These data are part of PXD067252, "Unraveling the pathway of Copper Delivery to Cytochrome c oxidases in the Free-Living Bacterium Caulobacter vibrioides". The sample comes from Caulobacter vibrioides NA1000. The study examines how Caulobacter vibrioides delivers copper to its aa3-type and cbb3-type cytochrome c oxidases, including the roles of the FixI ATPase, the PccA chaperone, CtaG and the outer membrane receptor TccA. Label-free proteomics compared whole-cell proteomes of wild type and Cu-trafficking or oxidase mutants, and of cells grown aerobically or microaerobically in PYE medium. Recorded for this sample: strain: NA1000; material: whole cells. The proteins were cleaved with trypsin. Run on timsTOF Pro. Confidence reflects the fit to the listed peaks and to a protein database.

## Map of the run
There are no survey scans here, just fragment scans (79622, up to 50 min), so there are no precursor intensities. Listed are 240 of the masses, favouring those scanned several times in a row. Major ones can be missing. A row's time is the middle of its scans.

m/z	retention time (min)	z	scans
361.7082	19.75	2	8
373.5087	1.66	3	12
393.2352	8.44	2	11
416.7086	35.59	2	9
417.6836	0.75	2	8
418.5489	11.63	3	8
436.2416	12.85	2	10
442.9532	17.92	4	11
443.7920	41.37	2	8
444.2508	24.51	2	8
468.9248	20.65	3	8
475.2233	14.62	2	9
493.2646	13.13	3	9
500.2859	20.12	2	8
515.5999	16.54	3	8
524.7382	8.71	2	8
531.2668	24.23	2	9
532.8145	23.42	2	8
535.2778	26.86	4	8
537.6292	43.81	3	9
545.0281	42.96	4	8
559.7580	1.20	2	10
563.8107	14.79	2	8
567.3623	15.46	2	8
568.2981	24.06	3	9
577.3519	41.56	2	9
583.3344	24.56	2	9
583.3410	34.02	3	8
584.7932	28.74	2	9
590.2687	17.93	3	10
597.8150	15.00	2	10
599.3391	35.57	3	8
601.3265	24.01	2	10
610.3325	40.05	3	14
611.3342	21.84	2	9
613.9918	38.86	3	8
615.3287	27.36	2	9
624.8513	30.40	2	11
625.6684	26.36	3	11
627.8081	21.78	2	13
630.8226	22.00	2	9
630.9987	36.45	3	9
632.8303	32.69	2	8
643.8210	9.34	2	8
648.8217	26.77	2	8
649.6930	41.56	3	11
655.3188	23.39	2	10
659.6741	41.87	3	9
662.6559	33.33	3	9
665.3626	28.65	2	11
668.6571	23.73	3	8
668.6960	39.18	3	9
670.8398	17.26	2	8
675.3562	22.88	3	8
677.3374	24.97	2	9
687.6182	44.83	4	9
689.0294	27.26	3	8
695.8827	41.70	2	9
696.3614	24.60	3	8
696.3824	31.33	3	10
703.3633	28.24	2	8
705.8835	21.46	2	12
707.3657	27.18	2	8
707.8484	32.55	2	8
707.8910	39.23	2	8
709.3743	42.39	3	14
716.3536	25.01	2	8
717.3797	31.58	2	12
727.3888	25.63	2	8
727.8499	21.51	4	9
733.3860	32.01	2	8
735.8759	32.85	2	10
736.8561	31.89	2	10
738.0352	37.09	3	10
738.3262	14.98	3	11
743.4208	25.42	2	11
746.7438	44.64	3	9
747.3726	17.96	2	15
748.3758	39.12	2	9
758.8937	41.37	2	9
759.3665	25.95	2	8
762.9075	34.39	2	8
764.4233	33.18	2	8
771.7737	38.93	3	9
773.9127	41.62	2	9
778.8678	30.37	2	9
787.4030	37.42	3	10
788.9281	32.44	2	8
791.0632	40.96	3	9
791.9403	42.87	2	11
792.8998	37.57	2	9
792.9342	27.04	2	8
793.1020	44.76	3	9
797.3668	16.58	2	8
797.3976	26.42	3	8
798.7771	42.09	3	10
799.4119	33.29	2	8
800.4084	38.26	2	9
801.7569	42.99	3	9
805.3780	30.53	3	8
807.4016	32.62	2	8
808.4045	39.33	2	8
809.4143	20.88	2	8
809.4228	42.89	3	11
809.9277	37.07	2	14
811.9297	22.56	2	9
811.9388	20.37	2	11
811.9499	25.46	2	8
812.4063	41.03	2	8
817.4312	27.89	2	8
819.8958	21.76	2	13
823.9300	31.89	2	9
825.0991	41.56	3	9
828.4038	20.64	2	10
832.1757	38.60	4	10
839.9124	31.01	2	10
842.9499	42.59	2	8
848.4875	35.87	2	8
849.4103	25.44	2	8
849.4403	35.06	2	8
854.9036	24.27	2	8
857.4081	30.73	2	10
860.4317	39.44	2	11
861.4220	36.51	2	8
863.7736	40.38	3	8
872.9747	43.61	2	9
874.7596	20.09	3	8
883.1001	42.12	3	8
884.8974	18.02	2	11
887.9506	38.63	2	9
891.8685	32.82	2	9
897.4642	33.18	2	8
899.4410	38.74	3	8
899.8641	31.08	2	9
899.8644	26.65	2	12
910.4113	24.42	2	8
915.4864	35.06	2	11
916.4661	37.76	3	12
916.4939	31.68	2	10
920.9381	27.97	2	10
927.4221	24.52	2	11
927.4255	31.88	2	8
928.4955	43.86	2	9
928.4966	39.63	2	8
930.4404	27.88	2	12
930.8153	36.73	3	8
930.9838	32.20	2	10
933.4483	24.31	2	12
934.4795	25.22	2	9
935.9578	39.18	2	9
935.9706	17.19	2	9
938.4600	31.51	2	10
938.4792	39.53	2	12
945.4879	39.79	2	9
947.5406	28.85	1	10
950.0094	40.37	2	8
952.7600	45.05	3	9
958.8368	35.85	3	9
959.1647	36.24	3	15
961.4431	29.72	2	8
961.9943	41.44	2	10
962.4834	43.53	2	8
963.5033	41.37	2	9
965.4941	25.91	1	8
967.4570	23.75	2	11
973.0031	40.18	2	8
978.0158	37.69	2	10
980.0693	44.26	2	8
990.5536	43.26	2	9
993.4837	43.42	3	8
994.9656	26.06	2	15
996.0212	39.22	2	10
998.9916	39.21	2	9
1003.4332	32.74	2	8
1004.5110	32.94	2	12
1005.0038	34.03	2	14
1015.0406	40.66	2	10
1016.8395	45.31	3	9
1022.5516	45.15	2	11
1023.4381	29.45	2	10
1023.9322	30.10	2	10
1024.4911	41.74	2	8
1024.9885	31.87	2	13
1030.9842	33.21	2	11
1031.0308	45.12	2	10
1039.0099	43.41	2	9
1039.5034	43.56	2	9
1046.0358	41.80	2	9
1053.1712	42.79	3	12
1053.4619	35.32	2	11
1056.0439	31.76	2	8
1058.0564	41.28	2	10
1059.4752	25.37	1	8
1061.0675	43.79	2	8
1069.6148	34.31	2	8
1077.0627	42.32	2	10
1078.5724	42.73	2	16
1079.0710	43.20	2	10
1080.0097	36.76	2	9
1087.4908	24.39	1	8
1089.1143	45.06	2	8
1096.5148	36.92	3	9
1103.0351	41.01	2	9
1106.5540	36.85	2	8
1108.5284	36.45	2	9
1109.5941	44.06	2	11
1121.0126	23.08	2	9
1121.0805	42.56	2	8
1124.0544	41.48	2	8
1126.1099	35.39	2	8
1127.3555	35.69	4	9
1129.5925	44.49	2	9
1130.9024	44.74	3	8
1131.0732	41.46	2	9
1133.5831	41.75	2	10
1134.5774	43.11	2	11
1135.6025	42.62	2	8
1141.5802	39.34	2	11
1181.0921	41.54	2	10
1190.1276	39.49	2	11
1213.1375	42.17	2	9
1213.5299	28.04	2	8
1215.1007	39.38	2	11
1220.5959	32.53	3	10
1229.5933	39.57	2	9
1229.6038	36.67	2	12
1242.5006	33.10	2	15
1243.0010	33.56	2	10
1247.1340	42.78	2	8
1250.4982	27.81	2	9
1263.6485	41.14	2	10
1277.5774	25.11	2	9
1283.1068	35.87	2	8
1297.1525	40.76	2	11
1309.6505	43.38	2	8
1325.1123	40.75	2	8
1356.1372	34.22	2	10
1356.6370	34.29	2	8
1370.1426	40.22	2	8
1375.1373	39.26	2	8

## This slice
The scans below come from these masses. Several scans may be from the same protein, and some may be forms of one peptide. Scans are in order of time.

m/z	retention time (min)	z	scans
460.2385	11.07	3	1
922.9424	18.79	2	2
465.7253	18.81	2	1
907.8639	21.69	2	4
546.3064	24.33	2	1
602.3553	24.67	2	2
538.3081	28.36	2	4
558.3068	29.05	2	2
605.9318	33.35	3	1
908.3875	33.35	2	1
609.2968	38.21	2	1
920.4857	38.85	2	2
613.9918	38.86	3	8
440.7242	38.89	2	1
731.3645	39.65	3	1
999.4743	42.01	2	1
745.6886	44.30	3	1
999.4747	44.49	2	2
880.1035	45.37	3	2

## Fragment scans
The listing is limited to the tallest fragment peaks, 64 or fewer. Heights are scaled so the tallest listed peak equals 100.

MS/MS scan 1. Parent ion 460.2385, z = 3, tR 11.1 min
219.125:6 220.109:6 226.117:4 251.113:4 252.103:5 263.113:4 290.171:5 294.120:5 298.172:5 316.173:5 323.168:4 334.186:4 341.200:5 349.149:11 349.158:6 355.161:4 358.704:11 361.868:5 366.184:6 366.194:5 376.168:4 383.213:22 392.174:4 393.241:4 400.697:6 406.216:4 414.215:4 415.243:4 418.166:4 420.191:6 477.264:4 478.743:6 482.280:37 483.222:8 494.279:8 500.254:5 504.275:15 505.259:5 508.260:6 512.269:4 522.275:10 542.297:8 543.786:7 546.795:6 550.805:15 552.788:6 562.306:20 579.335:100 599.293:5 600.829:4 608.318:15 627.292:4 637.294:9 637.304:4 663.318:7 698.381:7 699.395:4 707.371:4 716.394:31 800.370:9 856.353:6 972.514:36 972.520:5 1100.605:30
Leading candidate: YDKGAQHPVHAR (almost certain)
Peak assignments: y5^2 (290.171), internal HPV (334.186), y6^2 (358.704), y3-NH3 (366.184), y3 (383.213), b7-NH3^2 (392.174), y7-NH3^2 (414.215), y4 (482.280), y10-NH3^2 (542.297), y10^2 (550.805), y5-NH3 (562.306), y5 (579.335), y11^2 (608.318), b6 (663.318), y6 (716.394), b7 (800.370), y9 (972.514), y10 (1100.605)

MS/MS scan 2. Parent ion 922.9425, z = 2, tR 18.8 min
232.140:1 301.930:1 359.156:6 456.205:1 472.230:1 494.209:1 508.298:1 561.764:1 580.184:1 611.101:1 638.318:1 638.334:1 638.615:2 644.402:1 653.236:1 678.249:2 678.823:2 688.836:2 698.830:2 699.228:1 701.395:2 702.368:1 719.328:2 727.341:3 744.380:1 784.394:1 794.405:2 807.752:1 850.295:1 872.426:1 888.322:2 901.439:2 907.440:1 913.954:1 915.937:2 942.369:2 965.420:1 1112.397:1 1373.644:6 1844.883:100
Leading candidate: TQEIPSGHDPSKYETR (highly likely)
Peak assignments: b3 (359.156), b6-H2O (638.318), y12-NH3^2 (678.823), y15^2 (872.426), precursor-H2O^2 (913.954), b9 (965.420), y12 (1373.644), precursor (1844.883)

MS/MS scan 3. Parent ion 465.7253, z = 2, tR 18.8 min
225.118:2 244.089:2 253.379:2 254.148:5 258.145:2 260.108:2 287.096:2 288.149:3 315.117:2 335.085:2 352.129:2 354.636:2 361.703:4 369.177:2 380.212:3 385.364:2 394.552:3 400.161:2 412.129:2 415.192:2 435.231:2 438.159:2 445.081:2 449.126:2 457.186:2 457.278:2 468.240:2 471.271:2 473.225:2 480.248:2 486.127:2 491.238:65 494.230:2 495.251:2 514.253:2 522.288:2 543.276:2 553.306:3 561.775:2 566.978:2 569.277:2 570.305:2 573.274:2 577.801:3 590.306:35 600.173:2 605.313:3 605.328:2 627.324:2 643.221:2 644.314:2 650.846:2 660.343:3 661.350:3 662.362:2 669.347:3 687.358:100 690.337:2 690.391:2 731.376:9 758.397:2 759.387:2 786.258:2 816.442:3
Leading candidate: DGAPVGC[+57.0215]VR (highly likely)
Peak assignments: b3 (244.089), internal PVG (254.148), y4-H2O (473.225), y4 (491.238), y5-NH3 (573.274), y5 (590.306), y6 (687.358), y7 (758.397)

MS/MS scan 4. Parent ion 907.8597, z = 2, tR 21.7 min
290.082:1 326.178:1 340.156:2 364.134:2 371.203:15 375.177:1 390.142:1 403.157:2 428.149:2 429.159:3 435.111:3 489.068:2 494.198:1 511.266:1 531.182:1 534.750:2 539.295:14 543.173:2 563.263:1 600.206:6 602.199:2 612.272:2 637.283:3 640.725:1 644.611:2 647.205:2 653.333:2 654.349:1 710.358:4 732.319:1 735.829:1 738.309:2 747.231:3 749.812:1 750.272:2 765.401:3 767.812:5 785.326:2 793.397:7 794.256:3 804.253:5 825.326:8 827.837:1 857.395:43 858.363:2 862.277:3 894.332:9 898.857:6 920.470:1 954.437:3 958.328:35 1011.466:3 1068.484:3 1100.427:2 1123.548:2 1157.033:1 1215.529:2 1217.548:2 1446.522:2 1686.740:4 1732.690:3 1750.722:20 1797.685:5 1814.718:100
Leading candidate: unidentified

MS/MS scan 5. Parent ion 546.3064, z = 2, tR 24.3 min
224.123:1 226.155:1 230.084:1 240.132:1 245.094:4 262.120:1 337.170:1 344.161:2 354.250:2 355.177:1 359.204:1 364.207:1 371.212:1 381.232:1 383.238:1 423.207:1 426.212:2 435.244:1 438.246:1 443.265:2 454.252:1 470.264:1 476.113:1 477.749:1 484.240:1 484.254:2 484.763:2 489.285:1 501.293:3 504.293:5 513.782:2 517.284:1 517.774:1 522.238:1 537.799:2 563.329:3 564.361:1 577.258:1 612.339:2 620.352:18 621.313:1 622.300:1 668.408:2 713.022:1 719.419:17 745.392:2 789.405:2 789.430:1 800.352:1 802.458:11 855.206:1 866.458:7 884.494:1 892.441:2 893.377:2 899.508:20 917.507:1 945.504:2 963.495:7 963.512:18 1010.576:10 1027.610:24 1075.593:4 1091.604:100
Leading candidate: KPM[+15.9949]VGFIAGR (almost certain)
Peak assignments: b2 (226.155), internal PM[+15.9949]V (344.161), b3-H2O (355.177), b4-H2O (454.252), precursor-NH3^2 (537.799), y5 (563.329), y6 (620.352), y7 (719.419), b7 (789.430), y8-CH4SO (802.458), y8 (866.458), y9-CH4SO (899.508), y9 (963.512), precursor (1091.604)

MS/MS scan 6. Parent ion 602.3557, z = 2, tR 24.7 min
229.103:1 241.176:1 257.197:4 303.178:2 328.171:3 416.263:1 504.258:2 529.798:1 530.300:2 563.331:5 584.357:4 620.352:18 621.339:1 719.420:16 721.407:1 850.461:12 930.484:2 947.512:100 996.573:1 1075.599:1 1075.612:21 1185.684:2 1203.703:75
Compared with scan 5, the neutral mass is about 112.10 Da heavier. Shared peaks include that scan's y5, y6 and y7. Moved by the same mass: that scan's y9 to 1075.612 (y10 here).
Leading candidate: KKPMVGFIAGR (almost certain)
Peak assignments: internal PM (229.103), b2 (257.197), y3 (303.178), internal PMV (328.171), y4 (416.263), y10-NH3^2 (529.798), y5 (563.331), b5 (584.357), y6 (620.352), y7 (719.420), y8 (850.461), y9-NH3 (930.484), y9 (947.512), y10 (1075.612), precursor (1203.703)

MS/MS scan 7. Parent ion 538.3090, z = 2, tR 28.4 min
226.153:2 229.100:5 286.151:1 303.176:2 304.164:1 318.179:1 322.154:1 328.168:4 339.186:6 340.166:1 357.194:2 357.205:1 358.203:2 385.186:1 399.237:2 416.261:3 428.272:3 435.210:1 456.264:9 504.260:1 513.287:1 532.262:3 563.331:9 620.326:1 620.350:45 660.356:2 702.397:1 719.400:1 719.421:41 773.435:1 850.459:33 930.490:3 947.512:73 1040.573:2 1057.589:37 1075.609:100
Compared with scan 5, the neutral mass is about 15.99 Da lighter. The peaks in common include scan 5's b2, y5, y6 and y7. Shifted by that mass: scan 5's b7 to 773.435, y8 to 850.459, y9 to 947.512.
Leading candidate: KPMVGFIAGR (almost certain)
Peak assignments: b2 (226.153), internal PM (229.100), y3-NH3 (286.151), y3 (303.176), internal VGF (304.164), internal GFI (318.179), internal PMV (328.168), b3-H2O (339.186), b3-NH3 (340.166), b3 (357.194), y4-NH3 (399.237), y4 (416.261), a4 (428.272), b4 (456.264), b5 (513.287), internal PMVGF (532.262), y5 (563.331), y6 (620.350), b6 (660.356), y7-NH3 (702.397), y7 (719.421), b7 (773.435), y8 (850.459), y9-NH3 (930.490), y9 (947.512), precursor (1075.609)

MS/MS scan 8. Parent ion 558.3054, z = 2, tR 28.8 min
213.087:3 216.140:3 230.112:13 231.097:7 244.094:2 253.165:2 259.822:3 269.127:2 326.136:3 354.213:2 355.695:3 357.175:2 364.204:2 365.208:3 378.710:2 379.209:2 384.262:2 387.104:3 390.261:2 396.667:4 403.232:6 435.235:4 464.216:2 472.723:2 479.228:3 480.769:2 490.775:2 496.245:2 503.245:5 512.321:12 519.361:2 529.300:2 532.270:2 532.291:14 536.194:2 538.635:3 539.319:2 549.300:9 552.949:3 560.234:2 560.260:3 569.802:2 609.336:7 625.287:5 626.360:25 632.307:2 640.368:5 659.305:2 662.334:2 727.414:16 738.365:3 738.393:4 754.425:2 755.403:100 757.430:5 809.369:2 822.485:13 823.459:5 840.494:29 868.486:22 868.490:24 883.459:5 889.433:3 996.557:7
Leading candidate: no reliable match

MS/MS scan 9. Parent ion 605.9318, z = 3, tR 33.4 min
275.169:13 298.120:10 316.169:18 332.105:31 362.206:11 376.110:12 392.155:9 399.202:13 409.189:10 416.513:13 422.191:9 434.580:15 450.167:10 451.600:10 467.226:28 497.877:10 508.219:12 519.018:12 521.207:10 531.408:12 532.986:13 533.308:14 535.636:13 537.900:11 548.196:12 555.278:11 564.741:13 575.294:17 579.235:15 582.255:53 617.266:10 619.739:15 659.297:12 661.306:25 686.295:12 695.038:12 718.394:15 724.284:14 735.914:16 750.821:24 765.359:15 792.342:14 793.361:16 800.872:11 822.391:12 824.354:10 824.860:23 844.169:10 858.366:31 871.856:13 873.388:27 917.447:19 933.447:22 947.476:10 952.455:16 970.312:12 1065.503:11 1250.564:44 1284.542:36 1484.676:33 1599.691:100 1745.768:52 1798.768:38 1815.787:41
Leading candidate: TDDYAWMKDDNWQK (highly likely)
Peak assignments: y2 (275.169), b3 (332.105), y7^2 (467.226), b5-H2O (548.196), y4 (575.294), y9-NH3^2 (617.266), y10^2 (661.306), y7 (933.447), y9 (1250.564), y11 (1484.676), y12 (1599.691)

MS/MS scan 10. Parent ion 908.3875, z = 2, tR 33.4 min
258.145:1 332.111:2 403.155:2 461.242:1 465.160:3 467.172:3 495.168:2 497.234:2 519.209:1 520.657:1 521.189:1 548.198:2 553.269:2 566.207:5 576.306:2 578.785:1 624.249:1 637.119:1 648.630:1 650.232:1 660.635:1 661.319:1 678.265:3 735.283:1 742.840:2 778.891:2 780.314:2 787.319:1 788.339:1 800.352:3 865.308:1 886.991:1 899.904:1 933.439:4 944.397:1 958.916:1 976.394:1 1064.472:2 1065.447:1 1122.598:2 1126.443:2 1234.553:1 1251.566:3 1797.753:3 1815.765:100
Leading candidate: TDDYAWMKDDNWQK (almost certain)
Peak assignments: y2-NH3 (258.145), b3 (332.111), y3 (461.242), a4 (467.172), b4 (495.168), b5-H2O (548.198), b5 (566.207), b11^2 (678.265), y11^2 (742.840), y12^2 (800.352), b7-H2O (865.308), y7 (933.439), y8 (1064.472), b9 (1126.443), precursor (1815.765)

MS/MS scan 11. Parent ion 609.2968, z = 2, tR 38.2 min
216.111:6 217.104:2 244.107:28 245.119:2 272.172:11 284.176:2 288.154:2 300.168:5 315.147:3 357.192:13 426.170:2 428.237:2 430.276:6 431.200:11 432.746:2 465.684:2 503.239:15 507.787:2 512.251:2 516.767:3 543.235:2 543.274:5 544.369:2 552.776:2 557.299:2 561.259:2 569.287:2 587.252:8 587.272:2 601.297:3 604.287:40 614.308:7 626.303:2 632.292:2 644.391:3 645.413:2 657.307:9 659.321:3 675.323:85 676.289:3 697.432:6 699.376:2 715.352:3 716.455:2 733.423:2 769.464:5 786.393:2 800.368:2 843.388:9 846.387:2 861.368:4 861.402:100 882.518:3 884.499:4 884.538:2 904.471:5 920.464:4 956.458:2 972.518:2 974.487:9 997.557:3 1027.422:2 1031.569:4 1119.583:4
Leading candidate: GWIWATAC[+57.0215]PR (almost certain)
Peak assignments: a2 (216.111), b2 (244.107), y2 (272.172), internal WI (300.168), b3 (357.192), y4 (503.239), b4 (543.274), y5 (604.287), b5 (614.308), y6-H2O (657.307), y6 (675.323), b6 (715.352), b7 (786.393), y7-H2O (843.388), y7 (861.402), y8 (974.487)

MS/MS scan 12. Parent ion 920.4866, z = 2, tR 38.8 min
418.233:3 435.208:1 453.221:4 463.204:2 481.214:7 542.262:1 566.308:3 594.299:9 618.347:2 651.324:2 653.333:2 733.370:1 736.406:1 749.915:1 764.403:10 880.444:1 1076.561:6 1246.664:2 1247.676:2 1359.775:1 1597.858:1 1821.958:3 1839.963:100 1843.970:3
Leading candidate: GGQTHIGLPVFDTVAEAK (almost certain)
Peak assignments: y4 (418.233), a5 (453.221), b5-H2O (463.204), b5 (481.214), a6 (566.308), b6 (594.299), y6 (618.347), b7 (651.324), b13-H2O^2 (653.333), y7 (733.370), a8 (736.406), b8 (764.403), y8 (880.444), y10 (1076.561), y12 (1246.664), y12 13C (1247.676), y15 (1597.858), precursor (1839.963)

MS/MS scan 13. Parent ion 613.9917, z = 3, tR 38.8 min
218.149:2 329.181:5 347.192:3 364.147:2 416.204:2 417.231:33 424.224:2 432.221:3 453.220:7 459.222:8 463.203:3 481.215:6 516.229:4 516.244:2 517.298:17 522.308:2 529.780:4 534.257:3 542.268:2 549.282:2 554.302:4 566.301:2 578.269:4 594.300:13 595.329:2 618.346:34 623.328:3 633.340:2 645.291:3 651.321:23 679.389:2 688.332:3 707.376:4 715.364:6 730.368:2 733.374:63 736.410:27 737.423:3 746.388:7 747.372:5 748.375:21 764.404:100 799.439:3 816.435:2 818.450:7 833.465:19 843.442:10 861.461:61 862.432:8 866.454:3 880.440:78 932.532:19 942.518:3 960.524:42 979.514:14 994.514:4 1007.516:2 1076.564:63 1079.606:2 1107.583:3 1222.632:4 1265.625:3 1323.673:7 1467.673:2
Same neutral mass as scan 12, at another charge and at about the same time. Shared peaks include scan 12's b5, b6, b7, b8, y6, y7, y8 and y10.
Leading candidate: GGQTHIGLPVFDTVAEAK (almost certain)
Peak assignments: y2 (218.149), y3-H2O (329.181), y3 (347.192), a5 (453.220), internal PVFD (459.222), b5-H2O (463.203), b5 (481.215), y5 (517.298), y10-H2O^2 (529.780), b11^2 (554.302), b6 (594.300), y11^2 (595.329), y6 (618.346), a7 (623.328), b7 (651.321), y7-H2O (715.364), y7 (733.374), a8 (736.410), b8-H2O (746.388), b8-NH3 (747.372), b8 (764.404), y15^2 (799.439), a9 (833.465), b9-H2O (843.442), b9 (861.461), y8-H2O (862.432), y8 (880.440), a10 (932.532), b10-H2O (942.518), b10 (960.524), y9 (979.514), y10 (1076.564), a11 (1079.606), b11 (1107.583), b12 (1222.632), b13 (1323.673)

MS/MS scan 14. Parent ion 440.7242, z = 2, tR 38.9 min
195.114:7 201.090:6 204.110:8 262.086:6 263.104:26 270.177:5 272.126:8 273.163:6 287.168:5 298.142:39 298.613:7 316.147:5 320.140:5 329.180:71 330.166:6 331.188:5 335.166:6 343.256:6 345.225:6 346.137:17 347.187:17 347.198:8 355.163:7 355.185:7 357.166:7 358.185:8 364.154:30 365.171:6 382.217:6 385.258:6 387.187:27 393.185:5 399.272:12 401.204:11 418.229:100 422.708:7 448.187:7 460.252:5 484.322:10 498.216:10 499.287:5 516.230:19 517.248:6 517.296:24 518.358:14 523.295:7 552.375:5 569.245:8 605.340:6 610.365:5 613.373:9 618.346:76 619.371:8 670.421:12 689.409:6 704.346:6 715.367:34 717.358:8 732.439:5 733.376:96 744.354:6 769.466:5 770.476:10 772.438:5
Against scan 13, the neutral mass is about 959.52 Da lighter. Recurring here: scan 13's y3, y5, y6 and y7. Shifted by that mass: scan 13's b13 to 364.154 (b3 here).
Leading candidate: FDTVAEAK (almost certain)
Peak assignments: internal AE (201.090), b2 (263.104), internal AEA (272.126), y3-H2O (329.180), y3-NH3 (330.166), b3-H2O (346.137), y3 (347.198), y7-H2O^2 (358.185), b3 (364.154), internal DTVA (387.187), y4-NH3 (401.204), y4 (418.229), y5-H2O (499.287), y5 (517.296), y6 (618.346), y7-H2O (715.367), y7 (733.376)

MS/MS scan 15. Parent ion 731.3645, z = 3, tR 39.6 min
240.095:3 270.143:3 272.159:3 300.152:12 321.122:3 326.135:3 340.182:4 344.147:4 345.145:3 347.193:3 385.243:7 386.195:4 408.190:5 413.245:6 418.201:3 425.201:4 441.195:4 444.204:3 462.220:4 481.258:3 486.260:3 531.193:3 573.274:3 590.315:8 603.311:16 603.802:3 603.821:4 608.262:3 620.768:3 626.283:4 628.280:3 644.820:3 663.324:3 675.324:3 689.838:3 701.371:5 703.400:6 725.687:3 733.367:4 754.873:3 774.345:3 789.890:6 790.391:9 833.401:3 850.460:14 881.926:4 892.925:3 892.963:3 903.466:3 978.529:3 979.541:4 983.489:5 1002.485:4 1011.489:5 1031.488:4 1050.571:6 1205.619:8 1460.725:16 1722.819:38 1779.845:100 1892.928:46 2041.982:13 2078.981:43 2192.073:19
Leading candidate: IGEIGGSAEEEAAQFLKDEAK (almost certain)
Peak assignments: a3 (272.159), b3 (300.152), y3 (347.193), a4 (385.243), b4 (413.245), y4-H2O (444.204), y4 (462.220), y8-NH3^2 (481.258), internal LKDE (486.260), y5 (590.315), y12^2 (689.838), y6 (703.400), precursor-NH3^3 (725.687), y14^2 (789.890), y14^2 13C (790.391), y15^2 (833.401), y7 (850.460), y8 (978.529), y8 13C (979.541), y19-H2O^2 (1002.485), y19^2 (1011.489), y20-NH3^2 (1031.488), y16 (1722.819), y17 (1779.845), y18 (1892.928), y20 (2078.981), precursor (2192.073)

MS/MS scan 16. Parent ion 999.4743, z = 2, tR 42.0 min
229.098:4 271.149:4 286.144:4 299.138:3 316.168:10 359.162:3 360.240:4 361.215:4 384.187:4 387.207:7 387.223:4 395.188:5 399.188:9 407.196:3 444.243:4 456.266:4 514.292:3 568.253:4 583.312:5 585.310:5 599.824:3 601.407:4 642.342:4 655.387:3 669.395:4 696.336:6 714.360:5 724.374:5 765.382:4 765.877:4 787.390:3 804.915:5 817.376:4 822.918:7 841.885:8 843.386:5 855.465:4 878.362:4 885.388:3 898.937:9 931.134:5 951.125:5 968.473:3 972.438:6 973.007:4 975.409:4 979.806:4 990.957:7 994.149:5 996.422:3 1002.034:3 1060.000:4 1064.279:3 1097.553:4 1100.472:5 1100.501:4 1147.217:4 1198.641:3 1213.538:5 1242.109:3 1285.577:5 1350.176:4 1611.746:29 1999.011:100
Leading candidate: AMLAPTEALQAAM[+15.9949]FEEMK (highly likely)
Peak assignments: b3 (316.168), b4 (387.207), internal APTE (399.188), y3 (407.196), b6 (585.310), b7-H2O (696.336), b7 (714.360), y15^2 (841.885), precursor-NH3^2 (990.957), b11 (1097.553), y9 (1100.472), y10 (1213.538), y14 (1611.746)

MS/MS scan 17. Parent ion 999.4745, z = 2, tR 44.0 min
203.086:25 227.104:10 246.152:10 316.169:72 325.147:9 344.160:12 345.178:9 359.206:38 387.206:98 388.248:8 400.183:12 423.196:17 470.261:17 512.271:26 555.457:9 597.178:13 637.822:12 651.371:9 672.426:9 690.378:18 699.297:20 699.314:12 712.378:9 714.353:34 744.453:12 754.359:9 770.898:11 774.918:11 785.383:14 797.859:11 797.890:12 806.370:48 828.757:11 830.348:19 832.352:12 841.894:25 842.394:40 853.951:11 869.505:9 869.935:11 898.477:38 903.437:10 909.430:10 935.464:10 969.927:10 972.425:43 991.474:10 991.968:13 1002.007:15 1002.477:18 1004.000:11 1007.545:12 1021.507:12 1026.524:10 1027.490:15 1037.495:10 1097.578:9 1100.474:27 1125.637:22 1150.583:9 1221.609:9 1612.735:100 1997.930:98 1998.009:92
The same precursor as scan 16, but 2 min later. A modification may sit on another residue here, which would move the fragments between the two sites. The peaks in common include scan 16's b3, b4, b7, b11, y9 and y15^2.
Leading candidate: AMLAPTEALQAAMFEEM[+15.9949]K (almost certain)
Peak assignments: b2 (203.086), b3 (316.169), b4 (387.206), y3 (423.196), internal PTEAL (512.271), y5 (699.297), b7 (714.353), b8 (785.383), y14-NH3^2 (797.859), y14^2 (806.370), y6 (830.348), y15^2 (841.894), y15^2 13C (842.394), b9 (898.477), y8 (972.425), b10 (1026.524), b11 (1097.578), y9 (1100.474), b12-H2O (1150.583)

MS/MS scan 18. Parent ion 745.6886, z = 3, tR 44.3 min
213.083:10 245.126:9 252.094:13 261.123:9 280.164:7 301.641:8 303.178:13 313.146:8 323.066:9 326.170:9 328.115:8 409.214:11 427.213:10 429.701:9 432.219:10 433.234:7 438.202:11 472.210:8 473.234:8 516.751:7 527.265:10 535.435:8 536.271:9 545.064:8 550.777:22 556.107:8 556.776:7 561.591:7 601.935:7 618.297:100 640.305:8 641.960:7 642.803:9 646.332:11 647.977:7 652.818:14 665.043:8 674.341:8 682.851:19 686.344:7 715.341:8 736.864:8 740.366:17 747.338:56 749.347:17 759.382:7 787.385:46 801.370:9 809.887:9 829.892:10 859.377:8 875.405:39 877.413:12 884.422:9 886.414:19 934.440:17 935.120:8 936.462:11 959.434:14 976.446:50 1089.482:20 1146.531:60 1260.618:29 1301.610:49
Leading candidate: YPHELFFPDLTQEWEQR (almost certain)
Peak assignments: internal FP (245.126), b2 (261.123), y2 (303.178), internal PDL (326.170), y3 (432.219), y6^2 (438.202), y8-H2O^2 (536.271), y4 (618.297), b5 (640.305), y10-NH3^2 (642.803), y5 (747.338), a6 (759.382), b6 (787.385), y6 (875.405), b7 (934.440), y7-NH3 (959.434), y7 (976.446), b9 (1146.531), y10 (1301.610)

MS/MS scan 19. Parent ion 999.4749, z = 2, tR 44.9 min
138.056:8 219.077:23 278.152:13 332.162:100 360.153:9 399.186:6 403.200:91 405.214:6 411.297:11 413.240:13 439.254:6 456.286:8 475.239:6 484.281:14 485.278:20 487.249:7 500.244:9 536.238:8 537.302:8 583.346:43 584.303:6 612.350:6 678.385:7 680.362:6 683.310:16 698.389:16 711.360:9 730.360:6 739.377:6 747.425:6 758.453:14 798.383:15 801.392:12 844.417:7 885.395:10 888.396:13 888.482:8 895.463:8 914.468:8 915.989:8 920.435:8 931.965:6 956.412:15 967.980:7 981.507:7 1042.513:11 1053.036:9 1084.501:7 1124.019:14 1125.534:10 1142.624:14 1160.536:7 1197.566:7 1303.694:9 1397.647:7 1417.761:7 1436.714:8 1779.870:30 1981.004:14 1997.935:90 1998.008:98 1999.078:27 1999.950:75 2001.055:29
Leading candidate: AM[+15.9949]LAPTEALQAAMFEEMK (almost certain)
Peak assignments: b2 (219.077), y2 (278.152), b3 (332.162), internal APTE (399.186), b4 (403.200), b5 (500.244), y4 (536.238), b6-CH4SO (537.302), y5 (683.310), y14^2 (798.383), b8 (801.392), y7 (885.395), b9 (914.468), y8 (956.412), b10 (1042.513), y9 (1084.501), y10 (1197.566), y12 (1397.647), y16 (1779.870), precursor (1997.935)

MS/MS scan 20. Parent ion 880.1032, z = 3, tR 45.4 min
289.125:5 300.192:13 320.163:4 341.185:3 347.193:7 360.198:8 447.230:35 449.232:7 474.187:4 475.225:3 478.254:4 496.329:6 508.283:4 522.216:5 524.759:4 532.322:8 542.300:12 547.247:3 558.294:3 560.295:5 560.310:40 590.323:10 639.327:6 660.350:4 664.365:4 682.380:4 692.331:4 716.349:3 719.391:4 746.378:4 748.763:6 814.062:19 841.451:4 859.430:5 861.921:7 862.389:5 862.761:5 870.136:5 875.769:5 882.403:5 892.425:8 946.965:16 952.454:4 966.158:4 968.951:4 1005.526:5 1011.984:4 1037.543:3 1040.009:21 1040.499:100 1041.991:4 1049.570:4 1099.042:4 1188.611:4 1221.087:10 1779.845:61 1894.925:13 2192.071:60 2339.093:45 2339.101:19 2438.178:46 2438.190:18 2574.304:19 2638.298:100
Against scan 15, this peptide measures about 446.22 Da heavier. Recurring here: scan 15's y3, y5 and y17. Shifted by that mass: scan 15's b3 to 746.378 (b7 here), y18 to 2339.101 (y22 here).
Leading candidate: SIVM[+15.9949]IGEIGGSAEEEAAQFLKDEAK (highly likely)
Peak assignments: b3 (300.192), y3 (347.193), internal IVM[+15.9949] (360.198), b4 (447.230), a5 (532.322), b5-H2O (542.300), b5 (560.310), y5 (590.323), b7-CH4SO (682.380), b7 (746.378), b8-H2O (841.451), y16^2 (861.921), y18^2 (946.965), y20^2 (1040.009), y9 (1049.570), y17 (1779.845), y21 (2192.071), y22 (2339.101), y23 (2438.178), precursor (2638.298)

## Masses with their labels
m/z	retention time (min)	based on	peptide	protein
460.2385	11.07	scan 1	YDKGAQHPVHAR	ptrB
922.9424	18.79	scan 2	TQEIPSGHDPSKYETR	ptrB
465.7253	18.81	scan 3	DGAPVGC[+57.0215]VR	Acetyltransferase (A0A0H3C4I8)
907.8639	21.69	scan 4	unassigned	-
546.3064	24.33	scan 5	KPM[+15.9949]VGFIAGR	sucD
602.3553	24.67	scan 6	KKPMVGFIAGR	sucD
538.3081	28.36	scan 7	KPMVGFIAGR	sucD
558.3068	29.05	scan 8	unassigned	-
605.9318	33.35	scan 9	TDDYAWMKDDNWQK	ptrB
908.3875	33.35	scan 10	TDDYAWMKDDNWQK	ptrB
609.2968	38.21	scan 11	GWIWATAC[+57.0215]PR	ptrB
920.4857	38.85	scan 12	GGQTHIGLPVFDTVAEAK	sucD
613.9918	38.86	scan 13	GGQTHIGLPVFDTVAEAK	sucD
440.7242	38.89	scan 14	FDTVAEAK	sucD
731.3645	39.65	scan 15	IGEIGGSAEEEAAQFLKDEAK	sucD
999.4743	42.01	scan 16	AMLAPTEALQAAM[+15.9949]FEEMK	ptrB
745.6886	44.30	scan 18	YPHELFFPDLTQEWEQR	YjgP/YjgQ family membrane permease (A0A0H3C867)
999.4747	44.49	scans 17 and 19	AM[+15.9949]LAPTEALQAAMFEEMK	ptrB
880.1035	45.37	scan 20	SIVM[+15.9949]IGEIGGSAEEEAAQFLKDEAK	sucD

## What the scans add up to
- Scans 1, 2, 9, 10, 11, 16, 17 and 19: 5 peptides of Protease II PtrB (ptrB, A0A0H3C724). These scans cover residues 58-71, 96-113, 136-147, 448-463 and 520-529 of its 730 residues.
- Scans 5, 6, 7, 12, 13, 14, 15 and 20: 6 peptides of Succinate--CoA ligase [ADP-forming] subunit alpha (sucD, A0A0H3C3C4). These scans cover residues 44-61, 203-227 and 231-241 of its 294 residues.